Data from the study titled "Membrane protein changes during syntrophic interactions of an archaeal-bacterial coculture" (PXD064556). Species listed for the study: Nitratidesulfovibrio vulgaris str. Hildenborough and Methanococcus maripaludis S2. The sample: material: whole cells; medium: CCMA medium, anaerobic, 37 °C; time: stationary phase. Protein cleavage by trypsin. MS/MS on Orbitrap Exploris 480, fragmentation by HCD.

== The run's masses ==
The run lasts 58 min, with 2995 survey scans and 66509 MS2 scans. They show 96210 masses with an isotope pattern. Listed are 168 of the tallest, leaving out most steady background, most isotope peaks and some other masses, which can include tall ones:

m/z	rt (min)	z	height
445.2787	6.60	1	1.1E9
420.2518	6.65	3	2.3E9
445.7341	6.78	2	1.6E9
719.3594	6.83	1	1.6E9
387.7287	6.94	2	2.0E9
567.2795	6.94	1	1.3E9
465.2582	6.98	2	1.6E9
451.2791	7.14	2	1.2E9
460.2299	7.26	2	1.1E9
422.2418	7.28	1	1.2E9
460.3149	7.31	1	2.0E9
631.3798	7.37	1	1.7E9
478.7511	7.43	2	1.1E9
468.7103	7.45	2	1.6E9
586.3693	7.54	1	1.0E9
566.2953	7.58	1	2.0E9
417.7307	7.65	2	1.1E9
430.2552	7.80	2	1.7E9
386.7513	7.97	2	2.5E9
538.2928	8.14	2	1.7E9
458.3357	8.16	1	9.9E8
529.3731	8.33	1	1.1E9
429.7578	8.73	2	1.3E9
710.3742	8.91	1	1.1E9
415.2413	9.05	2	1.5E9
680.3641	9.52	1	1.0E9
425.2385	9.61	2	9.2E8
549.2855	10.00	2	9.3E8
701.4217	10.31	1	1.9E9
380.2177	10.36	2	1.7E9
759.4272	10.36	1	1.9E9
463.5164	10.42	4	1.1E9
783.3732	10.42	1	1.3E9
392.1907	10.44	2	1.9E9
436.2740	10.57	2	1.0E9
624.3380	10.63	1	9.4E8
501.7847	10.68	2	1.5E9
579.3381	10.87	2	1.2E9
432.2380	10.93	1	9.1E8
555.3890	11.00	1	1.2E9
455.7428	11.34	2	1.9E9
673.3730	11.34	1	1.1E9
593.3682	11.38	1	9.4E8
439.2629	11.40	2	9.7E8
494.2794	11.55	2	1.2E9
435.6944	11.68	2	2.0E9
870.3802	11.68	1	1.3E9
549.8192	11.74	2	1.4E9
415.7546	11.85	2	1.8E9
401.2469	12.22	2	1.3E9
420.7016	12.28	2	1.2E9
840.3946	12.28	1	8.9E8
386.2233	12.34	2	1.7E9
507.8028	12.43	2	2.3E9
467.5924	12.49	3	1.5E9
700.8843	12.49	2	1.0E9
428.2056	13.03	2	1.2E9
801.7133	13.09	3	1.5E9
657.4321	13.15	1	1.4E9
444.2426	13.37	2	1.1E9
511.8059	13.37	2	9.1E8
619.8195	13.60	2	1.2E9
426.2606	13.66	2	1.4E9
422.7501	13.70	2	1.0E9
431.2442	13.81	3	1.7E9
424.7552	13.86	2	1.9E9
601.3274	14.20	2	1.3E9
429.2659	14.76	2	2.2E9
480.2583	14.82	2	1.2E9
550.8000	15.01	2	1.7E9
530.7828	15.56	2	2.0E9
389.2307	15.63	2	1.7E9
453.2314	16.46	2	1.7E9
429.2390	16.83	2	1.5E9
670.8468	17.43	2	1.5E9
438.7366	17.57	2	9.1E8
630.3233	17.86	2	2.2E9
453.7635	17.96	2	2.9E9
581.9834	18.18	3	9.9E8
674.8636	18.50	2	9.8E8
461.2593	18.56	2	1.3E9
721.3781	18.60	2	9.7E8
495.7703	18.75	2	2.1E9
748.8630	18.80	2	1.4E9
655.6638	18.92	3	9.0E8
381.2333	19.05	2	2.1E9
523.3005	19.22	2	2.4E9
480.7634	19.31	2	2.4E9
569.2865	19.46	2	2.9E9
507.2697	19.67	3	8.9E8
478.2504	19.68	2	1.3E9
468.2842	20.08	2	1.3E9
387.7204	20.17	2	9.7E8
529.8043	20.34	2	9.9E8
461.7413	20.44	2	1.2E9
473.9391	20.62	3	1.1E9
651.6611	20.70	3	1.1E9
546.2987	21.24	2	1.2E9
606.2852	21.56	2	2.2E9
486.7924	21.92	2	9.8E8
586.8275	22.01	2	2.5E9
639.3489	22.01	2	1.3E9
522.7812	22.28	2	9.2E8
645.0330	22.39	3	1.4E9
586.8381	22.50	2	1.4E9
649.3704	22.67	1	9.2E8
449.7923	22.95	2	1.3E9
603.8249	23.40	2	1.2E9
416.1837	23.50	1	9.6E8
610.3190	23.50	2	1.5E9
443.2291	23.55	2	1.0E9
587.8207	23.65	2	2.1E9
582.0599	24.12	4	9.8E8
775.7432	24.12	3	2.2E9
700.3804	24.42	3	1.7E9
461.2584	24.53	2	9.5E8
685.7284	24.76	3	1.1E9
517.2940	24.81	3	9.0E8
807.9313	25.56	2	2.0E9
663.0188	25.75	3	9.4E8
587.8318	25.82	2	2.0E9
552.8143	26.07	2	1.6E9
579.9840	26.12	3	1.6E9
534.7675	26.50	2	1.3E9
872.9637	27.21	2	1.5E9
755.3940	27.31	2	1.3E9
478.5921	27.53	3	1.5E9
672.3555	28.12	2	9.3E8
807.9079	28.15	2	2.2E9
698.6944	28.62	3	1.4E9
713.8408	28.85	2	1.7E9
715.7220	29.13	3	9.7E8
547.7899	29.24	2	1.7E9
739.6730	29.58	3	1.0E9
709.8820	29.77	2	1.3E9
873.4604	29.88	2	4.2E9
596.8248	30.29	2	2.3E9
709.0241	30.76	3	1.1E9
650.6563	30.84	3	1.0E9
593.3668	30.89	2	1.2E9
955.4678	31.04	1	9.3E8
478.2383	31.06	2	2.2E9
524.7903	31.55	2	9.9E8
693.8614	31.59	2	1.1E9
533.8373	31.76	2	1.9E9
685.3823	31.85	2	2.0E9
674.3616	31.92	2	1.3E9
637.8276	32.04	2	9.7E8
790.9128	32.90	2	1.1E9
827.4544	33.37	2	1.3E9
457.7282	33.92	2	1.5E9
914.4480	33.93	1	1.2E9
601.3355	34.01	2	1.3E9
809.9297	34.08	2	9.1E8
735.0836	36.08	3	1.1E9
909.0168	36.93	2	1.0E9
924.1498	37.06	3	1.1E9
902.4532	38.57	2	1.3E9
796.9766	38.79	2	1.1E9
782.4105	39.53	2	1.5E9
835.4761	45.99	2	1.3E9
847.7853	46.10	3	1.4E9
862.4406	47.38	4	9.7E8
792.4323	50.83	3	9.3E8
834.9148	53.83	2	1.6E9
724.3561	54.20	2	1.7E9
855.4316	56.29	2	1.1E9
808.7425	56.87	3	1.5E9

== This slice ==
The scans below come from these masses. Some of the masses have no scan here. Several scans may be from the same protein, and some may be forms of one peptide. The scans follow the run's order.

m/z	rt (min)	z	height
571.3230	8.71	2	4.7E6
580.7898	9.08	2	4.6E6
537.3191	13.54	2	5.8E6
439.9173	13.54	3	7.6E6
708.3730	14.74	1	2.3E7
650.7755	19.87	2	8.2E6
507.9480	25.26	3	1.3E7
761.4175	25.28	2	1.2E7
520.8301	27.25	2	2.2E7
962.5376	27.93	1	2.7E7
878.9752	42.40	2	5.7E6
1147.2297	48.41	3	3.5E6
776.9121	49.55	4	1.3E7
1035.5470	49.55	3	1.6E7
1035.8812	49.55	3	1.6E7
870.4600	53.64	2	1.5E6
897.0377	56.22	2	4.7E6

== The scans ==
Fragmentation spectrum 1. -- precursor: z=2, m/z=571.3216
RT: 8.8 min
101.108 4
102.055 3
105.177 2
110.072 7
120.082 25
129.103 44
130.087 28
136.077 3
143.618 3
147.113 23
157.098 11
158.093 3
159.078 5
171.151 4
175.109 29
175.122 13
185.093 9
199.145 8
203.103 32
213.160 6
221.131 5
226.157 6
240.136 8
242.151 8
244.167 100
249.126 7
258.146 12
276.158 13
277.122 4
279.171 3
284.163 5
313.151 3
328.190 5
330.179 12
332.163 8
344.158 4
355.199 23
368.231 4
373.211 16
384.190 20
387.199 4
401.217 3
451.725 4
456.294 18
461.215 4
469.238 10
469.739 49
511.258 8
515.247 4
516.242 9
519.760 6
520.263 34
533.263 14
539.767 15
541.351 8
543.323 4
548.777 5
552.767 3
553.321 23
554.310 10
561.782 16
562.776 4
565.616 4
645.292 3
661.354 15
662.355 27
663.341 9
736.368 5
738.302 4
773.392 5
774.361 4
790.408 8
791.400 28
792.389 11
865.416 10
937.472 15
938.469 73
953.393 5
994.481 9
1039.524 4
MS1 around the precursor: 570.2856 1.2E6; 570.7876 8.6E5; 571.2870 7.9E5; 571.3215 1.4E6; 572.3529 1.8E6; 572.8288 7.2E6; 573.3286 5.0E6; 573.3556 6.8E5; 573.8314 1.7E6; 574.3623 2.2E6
Peak identities: -
Leading candidate: not identified

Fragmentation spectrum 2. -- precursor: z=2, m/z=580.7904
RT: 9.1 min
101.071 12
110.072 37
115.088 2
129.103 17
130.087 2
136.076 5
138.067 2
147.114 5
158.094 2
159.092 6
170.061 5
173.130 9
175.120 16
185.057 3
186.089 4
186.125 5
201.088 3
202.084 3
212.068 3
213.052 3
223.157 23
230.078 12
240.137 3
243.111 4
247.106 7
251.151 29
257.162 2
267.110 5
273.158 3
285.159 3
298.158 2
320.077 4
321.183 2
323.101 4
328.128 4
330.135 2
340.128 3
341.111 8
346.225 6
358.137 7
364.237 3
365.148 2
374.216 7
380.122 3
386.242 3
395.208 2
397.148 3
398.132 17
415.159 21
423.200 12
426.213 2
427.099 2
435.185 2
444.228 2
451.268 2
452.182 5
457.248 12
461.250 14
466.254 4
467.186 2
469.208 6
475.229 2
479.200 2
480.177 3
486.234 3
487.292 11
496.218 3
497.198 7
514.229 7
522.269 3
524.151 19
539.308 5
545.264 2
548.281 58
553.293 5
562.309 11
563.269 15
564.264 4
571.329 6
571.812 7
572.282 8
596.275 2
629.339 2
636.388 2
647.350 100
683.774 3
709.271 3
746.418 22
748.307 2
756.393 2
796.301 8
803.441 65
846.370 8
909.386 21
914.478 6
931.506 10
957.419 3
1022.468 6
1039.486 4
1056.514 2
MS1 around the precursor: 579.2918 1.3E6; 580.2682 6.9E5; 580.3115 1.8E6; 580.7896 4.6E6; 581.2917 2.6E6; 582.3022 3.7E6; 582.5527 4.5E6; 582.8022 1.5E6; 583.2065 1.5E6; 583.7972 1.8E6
Peak identities: 647.350 (y7) | 803.441 (y9) | 548.281 (y6) | 746.418 (y8) | 415.159 (b4) | 398.132 (b4-NH3) | 175.120 (y1) | 461.250 (y5) | 457.248 (y10-H2O(2+)) | 230.078 (b2) | 101.071 (imm. Q) | 931.506 (y10) | 341.111 (b3-NH3) | 572.282 (precursor-NH3(2+)) | 497.198 (b5-NH3) | 358.137 (b3) | 514.229 (b5) | 374.216 (y4) | 914.478 (y10-NH3) | 466.254 (y10(2+)) | 243.111 (int NQ) | 186.089 (int QG) | 397.148 (b4-H2O) | 486.234 (a5) | 212.068 (b2-H2O) | 285.159 (int QGV) | 202.084 (a2) | 213.052 (b2-NH3) | 340.128 (b3-H2O) | 496.218 (b5-H2O) | 158.094 (y1-NH3) | 629.339 (y7-H2O) | 596.275 (b6-NH3)
Leading candidate: DNQGVVSSGAAR (prob. 0.99)
Source protein: Outer membrane efflux protein (DVU_3097, Q726L0, Nitratidesulfovibrio vulgaris)

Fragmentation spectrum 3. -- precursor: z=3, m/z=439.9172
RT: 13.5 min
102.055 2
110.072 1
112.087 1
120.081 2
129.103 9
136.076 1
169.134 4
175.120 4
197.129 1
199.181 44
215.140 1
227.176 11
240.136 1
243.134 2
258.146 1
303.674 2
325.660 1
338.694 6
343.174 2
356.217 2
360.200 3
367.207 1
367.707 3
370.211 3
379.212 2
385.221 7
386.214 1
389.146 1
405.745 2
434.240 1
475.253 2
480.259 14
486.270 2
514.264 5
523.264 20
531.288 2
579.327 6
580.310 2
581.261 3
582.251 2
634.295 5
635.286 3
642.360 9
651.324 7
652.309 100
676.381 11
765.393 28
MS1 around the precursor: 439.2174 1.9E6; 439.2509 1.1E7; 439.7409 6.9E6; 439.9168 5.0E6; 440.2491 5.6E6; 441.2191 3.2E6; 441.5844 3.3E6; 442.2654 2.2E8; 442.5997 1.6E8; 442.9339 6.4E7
Peak identities: 480.259 (y4) | 676.381 (y6) | 642.360 (b5) | 385.221 (b3) | 338.694 (y6(2+)) | 579.327 (y5) | 514.264 (b4) | 175.120 (y1) | 370.211 (b6(2+)) | 379.212 (y3) | 102.055 (imm. E) | 486.270 (a4) | 120.081 (imm. F) | 112.087 (imm. R-NH3) | 367.207 (b3-H2O) | 434.240 (precursor-NH3(3+))
Leading candidate: RLDEKPVTFGR (prob. 0.99)
Source protein: Outer membrane efflux protein (DVU_3097, Q726L0, Nitratidesulfovibrio vulgaris)
Looks chimeric with: IIEYNAR (2+), giving 227.176 (b2) | 356.217 (b3) | 360.200 (y3) | 523.264 (y4) | 652.309 (y5) | 765.393 (y6)

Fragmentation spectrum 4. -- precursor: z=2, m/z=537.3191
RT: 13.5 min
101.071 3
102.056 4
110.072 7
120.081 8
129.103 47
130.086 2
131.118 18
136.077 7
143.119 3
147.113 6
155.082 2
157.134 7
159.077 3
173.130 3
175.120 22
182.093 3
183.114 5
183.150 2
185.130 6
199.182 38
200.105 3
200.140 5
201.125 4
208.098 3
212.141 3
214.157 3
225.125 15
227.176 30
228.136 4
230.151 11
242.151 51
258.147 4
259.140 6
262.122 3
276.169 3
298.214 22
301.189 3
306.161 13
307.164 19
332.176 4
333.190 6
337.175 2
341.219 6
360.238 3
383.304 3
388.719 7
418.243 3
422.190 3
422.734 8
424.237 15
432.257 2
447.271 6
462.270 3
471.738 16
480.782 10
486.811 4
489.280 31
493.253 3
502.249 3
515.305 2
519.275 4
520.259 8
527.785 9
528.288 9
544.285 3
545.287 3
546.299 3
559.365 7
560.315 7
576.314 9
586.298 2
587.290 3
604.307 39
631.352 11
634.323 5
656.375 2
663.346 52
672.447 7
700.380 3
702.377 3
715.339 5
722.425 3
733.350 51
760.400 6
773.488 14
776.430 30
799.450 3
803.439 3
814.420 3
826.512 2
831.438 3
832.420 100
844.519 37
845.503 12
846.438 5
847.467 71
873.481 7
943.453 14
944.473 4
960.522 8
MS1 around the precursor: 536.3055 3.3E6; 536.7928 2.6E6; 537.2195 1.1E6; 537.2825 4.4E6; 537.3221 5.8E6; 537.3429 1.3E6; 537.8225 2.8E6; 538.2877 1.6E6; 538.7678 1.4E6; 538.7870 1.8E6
Peak identities: 847.467 (y8) | 663.346 (y6) | 199.182 (a2) | 776.430 (y7) | 227.176 (b2) | 298.214 (b3) | 175.120 (y1) | 424.237 (y8(2+)) | 480.782 (y9(2+)) | 576.314 (y5) | 388.719 (y7(2+)) | 447.271 (y4) | 102.056 (imm. E) | 332.176 (y6(2+)) | 360.238 (y3)
Leading candidate: LLAISESGKR (prob. 0.90)
Source protein: Outer membrane efflux protein (DVU_3097, Q726L0, Nitratidesulfovibrio vulgaris)
Looks chimeric with: QALEAAATAAR (2+), giving 200.105 (b2) | 418.243 (y4) | 489.280 (y5) | 560.315 (y6) | 631.352 (y7) | 760.400 (y8) | 873.481 (y9)

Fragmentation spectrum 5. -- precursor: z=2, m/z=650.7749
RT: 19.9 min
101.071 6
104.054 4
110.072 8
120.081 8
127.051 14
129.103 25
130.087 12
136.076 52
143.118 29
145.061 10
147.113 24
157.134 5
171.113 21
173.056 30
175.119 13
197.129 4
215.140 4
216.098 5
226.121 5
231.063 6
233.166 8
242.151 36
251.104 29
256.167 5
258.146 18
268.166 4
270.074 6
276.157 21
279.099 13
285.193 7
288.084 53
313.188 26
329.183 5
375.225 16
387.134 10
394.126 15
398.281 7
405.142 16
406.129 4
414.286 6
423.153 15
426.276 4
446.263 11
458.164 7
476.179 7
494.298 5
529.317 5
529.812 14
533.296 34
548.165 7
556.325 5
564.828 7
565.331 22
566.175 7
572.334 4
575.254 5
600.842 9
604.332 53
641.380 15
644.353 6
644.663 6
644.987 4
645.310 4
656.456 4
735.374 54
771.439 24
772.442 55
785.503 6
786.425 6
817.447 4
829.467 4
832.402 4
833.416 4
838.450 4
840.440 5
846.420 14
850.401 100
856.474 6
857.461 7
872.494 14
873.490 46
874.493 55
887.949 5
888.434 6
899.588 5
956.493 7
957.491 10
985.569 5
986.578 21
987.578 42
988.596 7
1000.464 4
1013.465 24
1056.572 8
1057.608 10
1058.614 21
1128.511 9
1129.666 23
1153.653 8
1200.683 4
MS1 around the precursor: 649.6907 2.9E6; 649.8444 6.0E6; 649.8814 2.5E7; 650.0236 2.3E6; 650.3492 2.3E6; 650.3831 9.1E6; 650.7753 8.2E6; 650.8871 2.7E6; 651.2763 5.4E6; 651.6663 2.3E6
Peak identities: 850.401 (y8) | 735.374 (y7) | 288.084 (b3) | 604.332 (y6) | 136.076 (imm. Y) | 533.296 (y5) | 173.056 (b2) | 129.103 (y1-H2O) | 1013.465 (y9) | 147.113 (y1) | 276.157 (y2) | 258.146 (y2-H2O) | 375.225 (y3) | 405.142 (int DMAS) | 394.126 (int DDY) | 130.087 (y1-NH3) | 446.263 (y4) | 145.061 (a2) | 566.175 (b5) | 548.165 (b5-H2O) | 270.074 (b3-H2O) | 329.183 (int ASAV) | 104.054 (imm. M)
Leading candidate: GDDYDMASAVEK (prob. 0.99)
Source protein: Outer membrane efflux protein (DVU_3097, Q726L0, Nitratidesulfovibrio vulgaris)

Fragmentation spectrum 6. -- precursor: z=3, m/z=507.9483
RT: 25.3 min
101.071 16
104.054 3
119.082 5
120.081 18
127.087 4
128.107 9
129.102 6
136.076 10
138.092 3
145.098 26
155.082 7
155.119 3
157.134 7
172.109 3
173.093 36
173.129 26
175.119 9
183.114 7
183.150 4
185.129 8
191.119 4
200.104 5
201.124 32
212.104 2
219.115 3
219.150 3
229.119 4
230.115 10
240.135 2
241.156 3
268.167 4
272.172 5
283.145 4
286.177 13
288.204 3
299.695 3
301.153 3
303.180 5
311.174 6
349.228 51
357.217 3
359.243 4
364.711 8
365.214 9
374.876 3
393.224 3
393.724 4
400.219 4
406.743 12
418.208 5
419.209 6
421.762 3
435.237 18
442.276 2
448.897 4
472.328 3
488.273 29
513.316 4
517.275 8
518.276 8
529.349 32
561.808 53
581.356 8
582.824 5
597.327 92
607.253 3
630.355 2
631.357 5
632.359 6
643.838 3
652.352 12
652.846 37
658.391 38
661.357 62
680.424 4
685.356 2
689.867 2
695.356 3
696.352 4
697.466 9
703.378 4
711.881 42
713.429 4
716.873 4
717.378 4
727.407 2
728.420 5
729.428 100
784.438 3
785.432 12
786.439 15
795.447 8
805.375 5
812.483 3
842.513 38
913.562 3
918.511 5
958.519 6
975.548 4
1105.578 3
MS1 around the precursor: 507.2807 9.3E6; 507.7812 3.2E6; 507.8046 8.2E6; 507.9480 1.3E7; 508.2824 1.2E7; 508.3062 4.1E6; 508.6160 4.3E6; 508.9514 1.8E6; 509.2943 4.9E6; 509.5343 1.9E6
Peak identities: 597.327 (y10(2+)) | 661.357 (y11(2+)) | 561.808 (y9(2+)) | 349.228 (y6(2+)) | 711.881 (y12(2+)) | 652.846 (y11-NH3(2+)) | 201.124 (b2) | 488.273 (y8(2+)) | 173.129 (a2) | 120.081 (imm. F) | 101.071 (imm. Q) | 406.743 (y7(2+)) | 652.352 (y11-H2O(2+)) | 136.076 (imm. Y) | 230.115 (int TQ) | 175.119 (y1) | 581.356 (y5-NH3) | 795.447 (y7-NH3) | 183.114 (b2-H2O) | 311.174 (b3-H2O) | 958.519 (y8-NH3) | 200.104 (int QA) | 272.172 (y2) | 191.119 (int AF-CO) | 400.219 (b4) | 975.548 (y8) | 680.424 (y6-NH3) | 812.483 (y7) | 301.153 (int TQA) | 219.115 (int AF) | 172.109 (int QA-CO) | 299.695 (y5(2+)) | 1105.578 (y9-NH3) | 212.104 (int TQ-H2O)
Leading candidate: VTQAFYDVGLRPR (prob. 0.99)
Source protein: Outer membrane efflux protein (DVU_3097, Q726L0, Nitratidesulfovibrio vulgaris)
Looks chimeric with: DLGPLVDGAR (2+), giving 229.119 (b2) | 303.180 (y3) | 418.208 (y4) | 517.275 (y5) | 630.355 (y6) | 784.438 (y8)

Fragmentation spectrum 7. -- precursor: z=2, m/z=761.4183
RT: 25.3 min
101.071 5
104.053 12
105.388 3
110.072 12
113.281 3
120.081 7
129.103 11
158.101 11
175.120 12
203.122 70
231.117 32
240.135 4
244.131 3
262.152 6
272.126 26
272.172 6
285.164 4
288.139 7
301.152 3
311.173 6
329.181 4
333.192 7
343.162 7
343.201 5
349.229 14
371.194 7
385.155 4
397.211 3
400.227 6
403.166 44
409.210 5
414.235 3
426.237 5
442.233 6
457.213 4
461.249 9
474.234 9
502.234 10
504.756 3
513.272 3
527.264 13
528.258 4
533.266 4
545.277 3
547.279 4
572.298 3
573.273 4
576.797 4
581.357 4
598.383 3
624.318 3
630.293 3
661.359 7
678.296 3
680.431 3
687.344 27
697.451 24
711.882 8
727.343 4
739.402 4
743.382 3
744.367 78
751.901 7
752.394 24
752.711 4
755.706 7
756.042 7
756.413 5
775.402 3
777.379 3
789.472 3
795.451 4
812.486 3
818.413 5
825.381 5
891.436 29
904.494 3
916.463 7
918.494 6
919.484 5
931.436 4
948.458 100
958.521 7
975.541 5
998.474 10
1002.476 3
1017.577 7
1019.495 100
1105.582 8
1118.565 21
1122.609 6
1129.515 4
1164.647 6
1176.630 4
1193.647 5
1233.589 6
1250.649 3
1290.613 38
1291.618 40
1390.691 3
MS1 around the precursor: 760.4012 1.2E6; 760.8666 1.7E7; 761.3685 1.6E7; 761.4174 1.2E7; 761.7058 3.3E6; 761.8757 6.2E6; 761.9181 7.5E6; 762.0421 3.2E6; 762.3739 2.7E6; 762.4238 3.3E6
The same neutral mass as scan 6, in a different charge state and at about the same time. Shared peaks include scan 6's y1, y2, y6(2+), y7, y8, y11(2+) and y12(2+).
Peak identities: 697.451 (y6) | 349.229 (y6(2+)) | 175.120 (y1) | 1105.582 (y9-NH3) | 711.882 (y12(2+)) | 120.081 (imm. F) | 958.521 (y8-NH3) | 661.359 (y11(2+)) | 311.173 (b3-H2O) | 1122.609 (y9) | 272.172 (y2) | 101.071 (imm. Q) | 975.541 (y8) | 825.381 (b7) | 1193.647 (y10) | 1176.630 (y10-NH3) | 581.357 (y5-NH3) | 795.451 (y7-NH3) | 329.181 (b3) | 1250.649 (b11) | 812.486 (y7) | 598.383 (y5)
Leading candidate: VTQAFYDVGLRPR (prob. 0.99)
Source protein: Outer membrane efflux protein (DVU_3097, Q726L0, Nitratidesulfovibrio vulgaris)
Looks chimeric with: MVGDVAGFGPEQASR (2+), giving 231.117 (b2) | 262.152 (y2) | 288.139 (b3) | 333.192 (y3) | 403.166 (b4) | 461.249 (y4) | 502.234 (b5) | 573.273 (b6) | 630.293 (b7) | 687.344 (y6) | 744.367 (y7) | 891.436 (y8) | 931.436 (b10) | 948.458 (y9) | 1019.495 (y10) | 1118.565 (y11) | 1233.589 (y12) | 1290.613 (y13)

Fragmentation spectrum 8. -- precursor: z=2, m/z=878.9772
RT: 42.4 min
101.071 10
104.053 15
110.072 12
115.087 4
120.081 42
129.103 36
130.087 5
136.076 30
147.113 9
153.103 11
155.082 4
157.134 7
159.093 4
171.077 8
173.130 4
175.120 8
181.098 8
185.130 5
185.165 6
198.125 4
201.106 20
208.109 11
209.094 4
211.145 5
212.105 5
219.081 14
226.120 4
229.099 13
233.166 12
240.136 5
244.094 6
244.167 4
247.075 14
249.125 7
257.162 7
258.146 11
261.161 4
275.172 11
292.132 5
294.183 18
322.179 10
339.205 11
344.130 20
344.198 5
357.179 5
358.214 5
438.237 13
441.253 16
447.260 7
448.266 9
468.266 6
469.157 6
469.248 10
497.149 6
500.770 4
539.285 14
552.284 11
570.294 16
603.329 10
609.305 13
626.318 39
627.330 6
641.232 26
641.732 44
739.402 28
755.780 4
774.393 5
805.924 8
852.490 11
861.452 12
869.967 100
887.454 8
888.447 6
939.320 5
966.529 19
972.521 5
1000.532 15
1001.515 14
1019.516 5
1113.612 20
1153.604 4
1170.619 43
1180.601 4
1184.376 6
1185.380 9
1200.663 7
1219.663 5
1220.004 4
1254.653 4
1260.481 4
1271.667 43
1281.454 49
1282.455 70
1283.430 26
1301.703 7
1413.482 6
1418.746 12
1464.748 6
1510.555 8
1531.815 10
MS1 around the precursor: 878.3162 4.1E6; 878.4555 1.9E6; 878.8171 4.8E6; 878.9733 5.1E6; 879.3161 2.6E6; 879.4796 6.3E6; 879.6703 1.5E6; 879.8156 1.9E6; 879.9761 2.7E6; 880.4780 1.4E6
Peak identities: 869.967 (precursor-H2O(2+)) | 1271.667 (y11) | 1170.619 (y10) | 120.081 (imm. F) | 626.318 (y5) | 129.103 (y1-H2O) | 136.076 (imm. Y) | 739.402 (y6) | 1113.612 (y9) | 966.529 (y8) | 570.294 (b5-NH3) | 1000.532 (b9-H2O) | 539.285 (y4) | 1001.515 (b9-NH3) | 438.237 (y3) | 1418.746 (y12) | 233.166 (int LF-CO) | 208.109 (b2-H2O) | 275.172 (y2) | 852.490 (y7) | 258.146 (y2-NH3) | 339.205 (b3) | 322.179 (b3-NH3) | 469.248 (b4-NH3) | 101.071 (a1) | 1531.815 (y13) | 147.113 (y1) | 887.454 (b8-H2O) | 1301.703 (b12-H2O) | 1200.663 (b11-H2O) | 257.162 (y2-H2O) | 249.125 (int FT) | 627.330 (y11-H2O(2+)) | 1464.748 (b13-H2O) | 468.266 (b4-H2O) | 358.214 (int PLF) | 292.132 (int YQ) | 130.087 (y1-NH3) | 211.145 (int PL) | 774.393 (b7-NH3) | 1254.653 (y11-NH3) | 226.120 (b2) | 261.161 (int LF) | 1153.604 (y10-NH3) | 209.094 (b2-NH3) | 198.125 (a2)
Leading candidate: QPLFTGFNILSTYQK (prob. 0.99)
Source protein: Outer membrane efflux protein (DVU_3097, Q726L0, Nitratidesulfovibrio vulgaris)

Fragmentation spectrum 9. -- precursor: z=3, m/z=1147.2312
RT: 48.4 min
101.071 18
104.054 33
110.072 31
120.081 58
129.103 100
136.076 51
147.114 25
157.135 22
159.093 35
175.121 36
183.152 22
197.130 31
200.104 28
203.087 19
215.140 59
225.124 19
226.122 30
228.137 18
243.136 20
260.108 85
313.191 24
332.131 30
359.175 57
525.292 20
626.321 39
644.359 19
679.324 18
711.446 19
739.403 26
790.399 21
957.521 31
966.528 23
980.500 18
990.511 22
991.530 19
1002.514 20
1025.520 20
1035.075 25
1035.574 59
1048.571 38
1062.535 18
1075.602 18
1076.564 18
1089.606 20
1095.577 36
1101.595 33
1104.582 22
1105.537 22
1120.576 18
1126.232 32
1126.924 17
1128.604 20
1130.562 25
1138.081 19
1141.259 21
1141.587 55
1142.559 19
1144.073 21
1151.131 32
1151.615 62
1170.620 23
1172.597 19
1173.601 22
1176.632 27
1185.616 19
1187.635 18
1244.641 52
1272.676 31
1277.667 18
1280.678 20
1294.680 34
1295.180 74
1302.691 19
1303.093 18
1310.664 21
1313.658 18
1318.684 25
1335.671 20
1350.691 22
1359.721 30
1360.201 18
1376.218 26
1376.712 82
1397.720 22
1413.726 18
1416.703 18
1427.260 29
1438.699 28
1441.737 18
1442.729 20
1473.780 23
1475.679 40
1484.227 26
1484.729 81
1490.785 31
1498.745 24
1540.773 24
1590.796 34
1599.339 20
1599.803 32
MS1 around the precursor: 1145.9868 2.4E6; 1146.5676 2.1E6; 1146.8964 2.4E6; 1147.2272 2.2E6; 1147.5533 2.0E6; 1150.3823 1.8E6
Against scan 8, this peptide measures about 1682.73 Da heavier. Recurring here: that scan's y1, y5, y6, y8 and y10.
Peak identities: 129.103 (y1-H2O) | 1376.712 (y23(2+)) | 1484.729 (y25(2+)) | 1295.180 (y22(2+)) | 1151.615 (y20(2+)) | 215.140 (a2) | 1035.574 (y18(2+)) | 120.081 (imm. F) | 1244.641 (y21(2+)) | 136.076 (imm. Y) | 626.321 (y5) | 1095.577 (y9-H2O) | 159.093 (imm. W) | 1590.796 (y27-NH3(2+)) | 104.054 (imm. M) | 957.521 (y16(2+)) | 1427.260 (y24(2+)) | 739.403 (y6) | 147.114 (y1) | 1170.620 (y10) | 966.528 (y8) | 243.136 (b2) | 225.124 (b2-H2O) | 101.071 (imm. Q)
Leading candidate: ELDNDTYTWTMGVRQ[Deamidated]PLFTGFNILSTYQK (prob. 0.70) or ELDNDTYTWTMGVRQPLFTGFN[Deamidated]ILSTYQK (prob. 0.05) or none of these (prob. 0.25)
Source protein: Outer membrane efflux protein (DVU_3097, Q726L0, Nitratidesulfovibrio vulgaris), if the peptide is right

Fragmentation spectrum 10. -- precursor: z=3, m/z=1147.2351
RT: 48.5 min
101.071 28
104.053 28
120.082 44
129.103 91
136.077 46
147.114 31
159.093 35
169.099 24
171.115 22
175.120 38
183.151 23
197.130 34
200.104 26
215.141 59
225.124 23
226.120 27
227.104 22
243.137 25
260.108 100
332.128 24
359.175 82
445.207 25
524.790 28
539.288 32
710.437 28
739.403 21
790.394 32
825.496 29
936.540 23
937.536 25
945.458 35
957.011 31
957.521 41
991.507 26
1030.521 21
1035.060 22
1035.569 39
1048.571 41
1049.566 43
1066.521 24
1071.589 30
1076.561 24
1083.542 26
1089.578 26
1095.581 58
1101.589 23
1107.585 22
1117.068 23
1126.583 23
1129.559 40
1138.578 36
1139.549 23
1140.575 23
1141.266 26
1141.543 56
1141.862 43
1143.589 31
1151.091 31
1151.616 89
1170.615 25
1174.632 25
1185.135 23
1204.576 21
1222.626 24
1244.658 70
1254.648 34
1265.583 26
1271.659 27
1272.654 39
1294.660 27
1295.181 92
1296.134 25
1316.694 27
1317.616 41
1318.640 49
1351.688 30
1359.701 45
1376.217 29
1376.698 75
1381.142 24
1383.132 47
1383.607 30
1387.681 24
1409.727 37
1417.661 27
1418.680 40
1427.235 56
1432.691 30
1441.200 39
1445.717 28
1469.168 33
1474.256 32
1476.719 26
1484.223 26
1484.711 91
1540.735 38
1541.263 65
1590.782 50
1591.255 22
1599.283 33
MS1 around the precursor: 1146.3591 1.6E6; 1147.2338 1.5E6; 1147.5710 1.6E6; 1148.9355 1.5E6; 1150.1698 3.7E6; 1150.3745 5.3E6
Peak identities: 1295.181 (y22(2+)) | 129.103 (y1-H2O) | 1151.616 (y20(2+)) | 1376.698 (y23(2+)) | 1244.658 (y21(2+)) | 215.141 (a2) | 1427.235 (y24(2+)) | 1141.543 (precursor-NH3(3+)) | 1590.782 (y27-NH3(2+)) | 136.077 (imm. Y) | 120.082 (imm. F) | 957.521 (y16(2+)) | 1272.654 (y11) | 1035.569 (y18(2+)) | 159.093 (imm. W) | 945.458 (b16-H2O(2+)) | 1254.648 (y11-H2O) | 1599.283 (y27(2+)) | 539.288 (y4) | 147.114 (y1) | 104.053 (imm. M) | 101.071 (imm. Q) | 243.137 (b2) | 1066.521 (y27(3+)) | 225.124 (b2-H2O) | 739.403 (y6)
Leading candidate: ELDNDTYTWTMGVRQPLFTGFN[Deamidated]ILSTYQK (prob. 0.40) or ELDNDTYTWTMGVRQ[Deamidated]PLFTGFNILSTYQK (prob. 0.40) or none of these (prob. 0.20)
Source protein: Outer membrane efflux protein (DVU_3097, Q726L0, Nitratidesulfovibrio vulgaris), if the peptide is right

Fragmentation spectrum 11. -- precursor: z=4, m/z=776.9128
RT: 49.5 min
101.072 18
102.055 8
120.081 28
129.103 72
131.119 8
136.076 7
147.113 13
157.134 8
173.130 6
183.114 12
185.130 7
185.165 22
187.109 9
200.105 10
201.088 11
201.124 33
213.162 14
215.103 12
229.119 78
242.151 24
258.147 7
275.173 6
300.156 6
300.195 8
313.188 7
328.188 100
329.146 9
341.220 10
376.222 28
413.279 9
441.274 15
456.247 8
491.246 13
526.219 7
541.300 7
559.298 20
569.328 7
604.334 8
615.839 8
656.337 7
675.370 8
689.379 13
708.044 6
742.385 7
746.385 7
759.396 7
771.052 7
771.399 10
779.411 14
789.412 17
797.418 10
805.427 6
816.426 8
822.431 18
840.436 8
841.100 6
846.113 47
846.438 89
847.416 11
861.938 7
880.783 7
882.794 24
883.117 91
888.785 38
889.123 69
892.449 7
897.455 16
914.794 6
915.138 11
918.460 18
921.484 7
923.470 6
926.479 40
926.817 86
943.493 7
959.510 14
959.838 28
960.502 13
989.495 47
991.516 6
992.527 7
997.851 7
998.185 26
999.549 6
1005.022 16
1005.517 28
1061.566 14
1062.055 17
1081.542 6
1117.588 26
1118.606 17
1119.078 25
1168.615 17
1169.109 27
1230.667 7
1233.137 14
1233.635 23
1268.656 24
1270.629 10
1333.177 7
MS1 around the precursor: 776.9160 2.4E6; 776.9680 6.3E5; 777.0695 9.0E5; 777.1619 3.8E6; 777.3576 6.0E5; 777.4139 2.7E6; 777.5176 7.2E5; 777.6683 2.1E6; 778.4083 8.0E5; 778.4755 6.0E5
Peak identities: 328.188 (b3) | 926.817 (y25(3+)+i) | 229.119 (b2) | 129.103 (y1-H2O) | 889.123 (y24(3+)+i) | 846.113 (y23(3+)) | 989.495 (y9) | 926.479 (y25(3+)) | 888.785 (y24(3+)) | 201.124 (a2) | 1005.517 (y18(2+)+i) | 120.081 (imm. F) | 376.222 (y3) | 959.838 (y26(3+)+i) | 1169.109 (y21(2+)+i) | 1117.588 (y10) | 1119.078 (y20(2+)) | 1268.656 (y23(2+)) | 242.151 (int LQ) | 1233.635 (y22(2+)+i) | 185.165 (int VL-CO) | 559.298 (y10(2+)) | 101.072 (imm. Q) | 918.460 (y8) | 822.431 (y22(3+)) | 1168.615 (y21(2+)) | 789.412 (y7) | 1005.022 (y18(2+)) | 897.455 (y16(2+)) | 441.274 (b4) | 959.510 (y26(3+)) | 1233.137 (y22(2+)) | 213.162 (int VL) | 1061.566 (y19(2+)) | 779.411 (y21(3+)) | 689.379 (y12(2+)) | 147.113 (y1) | 491.246 (y4) | 215.103 (int DV) | 201.088 (int AE) | 200.105 (int QA) | 797.418 (y14(2+)) | 771.399 (y7-H2O) | 341.220 (int VLQ) | 187.109 (int DV-CO) | 413.279 (a4) | 329.146 (int QAE) | 102.055 (imm. E) | 615.839 (y11(2+)) | 300.195 (a3) | 157.134 (int AL-CO) | 456.247 (int DVLQ) | 675.370 (y6) | 604.334 (y5) | 185.130 (int AL) | 861.938 (y15(2+)) | 313.188 (int LQA) | 258.147 (y2-NH3) | 1230.667 (y11) | 997.851 (y27(3+)) | 746.385 (y20(3+)) | 569.328 (b5) | 275.173 (y2) | 708.044 (y19(3+)) | 300.156 (int AEV)
Leading candidate: LDVLQAEVDLSKAETDFIKAENALDTQK (prob. 0.99)
Source protein: Outer membrane efflux protein (DVU_3097, Q726L0, Nitratidesulfovibrio vulgaris)

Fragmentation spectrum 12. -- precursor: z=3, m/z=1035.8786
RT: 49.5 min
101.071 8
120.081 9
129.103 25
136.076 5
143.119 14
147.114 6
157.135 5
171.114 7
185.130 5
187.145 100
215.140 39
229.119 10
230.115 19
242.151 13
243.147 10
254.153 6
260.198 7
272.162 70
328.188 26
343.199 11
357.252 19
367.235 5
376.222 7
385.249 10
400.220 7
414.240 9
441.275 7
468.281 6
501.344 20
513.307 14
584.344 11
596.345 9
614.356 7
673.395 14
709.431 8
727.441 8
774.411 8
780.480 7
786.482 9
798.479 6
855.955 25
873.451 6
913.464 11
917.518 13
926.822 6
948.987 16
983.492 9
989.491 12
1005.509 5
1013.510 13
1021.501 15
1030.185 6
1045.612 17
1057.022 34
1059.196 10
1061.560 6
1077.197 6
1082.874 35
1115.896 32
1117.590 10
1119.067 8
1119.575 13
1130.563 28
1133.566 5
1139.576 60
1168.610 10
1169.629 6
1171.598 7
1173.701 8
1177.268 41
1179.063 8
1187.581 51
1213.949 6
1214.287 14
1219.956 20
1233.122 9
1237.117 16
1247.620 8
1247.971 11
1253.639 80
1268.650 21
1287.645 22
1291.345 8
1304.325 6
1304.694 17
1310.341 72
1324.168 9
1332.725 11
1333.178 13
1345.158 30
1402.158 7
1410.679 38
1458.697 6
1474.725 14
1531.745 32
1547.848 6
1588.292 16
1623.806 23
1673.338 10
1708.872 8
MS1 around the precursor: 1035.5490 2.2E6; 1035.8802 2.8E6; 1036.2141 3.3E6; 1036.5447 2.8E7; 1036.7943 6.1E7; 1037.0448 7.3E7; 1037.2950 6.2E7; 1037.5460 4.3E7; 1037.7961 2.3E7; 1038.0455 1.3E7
Peak identities: 328.188 (b3) | 129.103 (y1-H2O) | 1268.650 (y23(2+)) | 1119.575 (y20(2+)+i) | 989.491 (y9) | 229.119 (b2) | 1168.610 (y21(2+)) | 1117.590 (y10) | 120.081 (imm. F) | 1324.168 (y24-NH3(2+)) | 1233.122 (y22(2+)) | 101.071 (imm. Q) | 1119.067 (y20(2+)) | 441.275 (b4) | 376.222 (y3) | 147.114 (y1) | 1061.560 (y19(2+))
Leading candidate: LDVLQAEVDLSKAETDFIKAENALDTQK isolated at M+1 (prob. 0.75) or LDVLQ[Deamidated]AEVDLSKAETDFIKAENALDTQK (prob. 0.15)
Source protein: Outer membrane efflux protein (DVU_3097, Q726L0, Nitratidesulfovibrio vulgaris)

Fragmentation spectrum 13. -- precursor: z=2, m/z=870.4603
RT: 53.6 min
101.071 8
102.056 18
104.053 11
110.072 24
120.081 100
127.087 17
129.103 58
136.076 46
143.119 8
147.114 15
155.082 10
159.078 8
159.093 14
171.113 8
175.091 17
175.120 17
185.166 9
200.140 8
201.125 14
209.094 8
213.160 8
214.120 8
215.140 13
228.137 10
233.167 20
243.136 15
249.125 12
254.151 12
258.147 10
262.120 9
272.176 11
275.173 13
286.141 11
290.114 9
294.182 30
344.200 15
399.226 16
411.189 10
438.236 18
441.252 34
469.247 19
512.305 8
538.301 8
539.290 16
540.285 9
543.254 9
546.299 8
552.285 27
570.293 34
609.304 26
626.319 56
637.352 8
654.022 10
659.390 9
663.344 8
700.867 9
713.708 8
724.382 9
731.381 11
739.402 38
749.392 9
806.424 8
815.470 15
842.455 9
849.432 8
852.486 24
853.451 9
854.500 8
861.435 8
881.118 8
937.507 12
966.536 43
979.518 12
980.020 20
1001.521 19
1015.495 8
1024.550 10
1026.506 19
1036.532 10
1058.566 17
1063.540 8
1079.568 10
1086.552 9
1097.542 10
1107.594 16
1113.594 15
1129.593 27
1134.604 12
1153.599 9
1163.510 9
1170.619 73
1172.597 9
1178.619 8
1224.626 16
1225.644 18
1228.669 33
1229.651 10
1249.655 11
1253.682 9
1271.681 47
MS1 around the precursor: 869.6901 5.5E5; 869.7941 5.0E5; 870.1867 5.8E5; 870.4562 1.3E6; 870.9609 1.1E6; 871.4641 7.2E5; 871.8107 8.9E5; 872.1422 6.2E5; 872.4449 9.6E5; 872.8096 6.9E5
Relative to scan 8, the neutral mass is about 17.03 Da lighter. Shared peaks include that scan's y4, y5, y6, y7, y8, y9, y10 and y11.
Peak identities: 120.081 (imm. F) | 1170.619 (y10) | 129.103 (y1-H2O) | 626.319 (y5) | 1271.681 (y11) | 136.076 (imm. Y) | 966.536 (y8) | 739.402 (y6) | 441.252 (a4) | 570.293 (b5) | 294.182 (a3) | 552.285 (b5-H2O) | 609.304 (b6-H2O) | 852.486 (y7) | 469.247 (b4) | 1001.521 (b9) | 438.236 (y3) | 539.290 (y4) | 1113.594 (y9) | 147.114 (y1) | 201.125 (int LS) | 275.173 (y2) | 249.125 (int FT) | 228.137 (int NI) | 258.147 (y2-NH3) | 1253.682 (y11-H2O) | 1153.599 (y10-NH3) | 700.867 (y12-H2O(2+)) | 262.120 (int FN) | 101.071 (imm. Q) | 159.078 (int TG) | 209.094 (b2) | 806.424 (y14-NH3(2+)) | 200.140 (int NI-CO)
Leading candidate: [Gln->pyro-Glu]-QPLFTGFNILSTYQK (prob. 0.99)
Source protein: Outer membrane efflux protein (DVU_3097, Q726L0, Nitratidesulfovibrio vulgaris)

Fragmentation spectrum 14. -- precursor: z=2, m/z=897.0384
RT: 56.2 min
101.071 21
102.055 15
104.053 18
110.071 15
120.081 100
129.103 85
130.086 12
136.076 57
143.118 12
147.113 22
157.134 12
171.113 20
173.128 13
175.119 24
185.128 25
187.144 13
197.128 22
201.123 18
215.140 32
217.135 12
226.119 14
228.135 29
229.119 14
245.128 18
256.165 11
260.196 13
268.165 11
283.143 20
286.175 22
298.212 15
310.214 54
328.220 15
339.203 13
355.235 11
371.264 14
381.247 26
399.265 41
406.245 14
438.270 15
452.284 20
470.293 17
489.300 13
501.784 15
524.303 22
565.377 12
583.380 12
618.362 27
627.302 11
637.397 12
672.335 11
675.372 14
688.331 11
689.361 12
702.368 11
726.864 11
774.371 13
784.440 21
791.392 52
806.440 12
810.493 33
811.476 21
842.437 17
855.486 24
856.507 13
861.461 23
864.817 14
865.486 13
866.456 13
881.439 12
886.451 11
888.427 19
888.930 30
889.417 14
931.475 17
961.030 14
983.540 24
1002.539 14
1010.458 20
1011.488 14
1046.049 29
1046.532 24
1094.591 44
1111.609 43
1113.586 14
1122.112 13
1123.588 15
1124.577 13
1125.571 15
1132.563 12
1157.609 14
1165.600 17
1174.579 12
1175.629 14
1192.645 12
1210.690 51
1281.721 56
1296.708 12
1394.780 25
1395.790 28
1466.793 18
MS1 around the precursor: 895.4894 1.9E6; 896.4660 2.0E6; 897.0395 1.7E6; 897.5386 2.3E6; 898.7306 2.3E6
Peak identities: 120.081 (imm. F) | 129.103 (y1-H2O) | 136.076 (imm. Y) | 1281.721 (y11) | 310.214 (b3-H2O) | 1210.690 (y10) | 1094.591 (y9-NH3) | 1111.609 (y9) | 399.265 (b4) | 810.493 (b8) | 215.140 (b2) | 1395.790 (y12+i) | 381.247 (b4-H2O) | 1394.780 (y12) | 855.486 (y7) | 983.540 (y8) | 286.175 (int TLA) | 524.303 (y4) | 197.128 (b2-H2O) | 147.113 (y1) | 101.071 (imm. Q) | 298.212 (int LAL) | 328.220 (b3) | 371.264 (a4) | 187.144 (a2) | 260.196 (y2) | 565.377 (b6-H2O) | 637.397 (y5) | 583.380 (b6) | 130.086 (y1-NH3) | 256.165 (int ALA) | 268.165 (int TLA-H2O) | 355.235 (int ALAV)
Leading candidate: LTLALAVQQAFLTYLK (prob. 0.99)
Source protein: Outer membrane efflux protein (DVU_3097, Q726L0, Nitratidesulfovibrio vulgaris)
Looks chimeric with: AMLQDIAVLTGGQVVSEDMGIKLENISVADLGTAK (4+), giving 489.300 (y5) | 672.335 (b6) | 842.437 (b8) | 861.461 (y9) | 1113.586 (b11)

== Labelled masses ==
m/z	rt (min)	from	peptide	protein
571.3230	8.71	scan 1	unlabelled	-
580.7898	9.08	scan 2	DNQGVVSSGAAR	Outer membrane efflux protein (Q726L0)
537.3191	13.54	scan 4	LLAISESGKR	Outer membrane efflux protein (Q726L0)
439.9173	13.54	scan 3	RLDEKPVTFGR	Outer membrane efflux protein (Q726L0)
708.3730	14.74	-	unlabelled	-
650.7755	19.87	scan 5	GDDYDMASAVEK	Outer membrane efflux protein (Q726L0)
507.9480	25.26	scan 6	VTQAFYDVGLRPR	Outer membrane efflux protein (Q726L0)
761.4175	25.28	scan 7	VTQAFYDVGLRPR	Outer membrane efflux protein (Q726L0)
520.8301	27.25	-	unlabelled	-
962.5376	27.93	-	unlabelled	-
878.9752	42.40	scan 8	QPLFTGFNILSTYQK	Outer membrane efflux protein (Q726L0)
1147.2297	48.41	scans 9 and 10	ELDNDTYTWTMGVRQ[Deamidated]PLFTGFNILSTYQK (uncertain)	Outer membrane efflux protein (Q726L0), if the peptide is right
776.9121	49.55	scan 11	LDVLQAEVDLSKAETDFIKAENALDTQK	Outer membrane efflux protein (Q726L0)
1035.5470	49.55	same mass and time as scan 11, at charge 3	LDVLQAEVDLSKAETDFIKAENALDTQK	Outer membrane efflux protein (Q726L0)
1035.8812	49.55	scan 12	LDVLQAEVDLSKAETDFIKAENALDTQK isolated at M+1 (uncertain)	Outer membrane efflux protein (Q726L0)
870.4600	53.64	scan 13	[Gln->pyro-Glu]-QPLFTGFNILSTYQK	Outer membrane efflux protein (Q726L0)
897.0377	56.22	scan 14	LTLALAVQQAFLTYLK	Outer membrane efflux protein (Q726L0)

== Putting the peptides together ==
- Scans 2, 3, 4, 5, 6, 7, 8, 11, 12, 13 and 14: 8 peptides of Outer membrane efflux protein (DVU_3097, Q726L0, Nitratidesulfovibrio vulgaris). These scans cover residues 26-37, 41-52, 78-88, 103-117, 134-149, 170-210 and 356-365 of its 439 residues. Scans 9 and 10 may belong here too.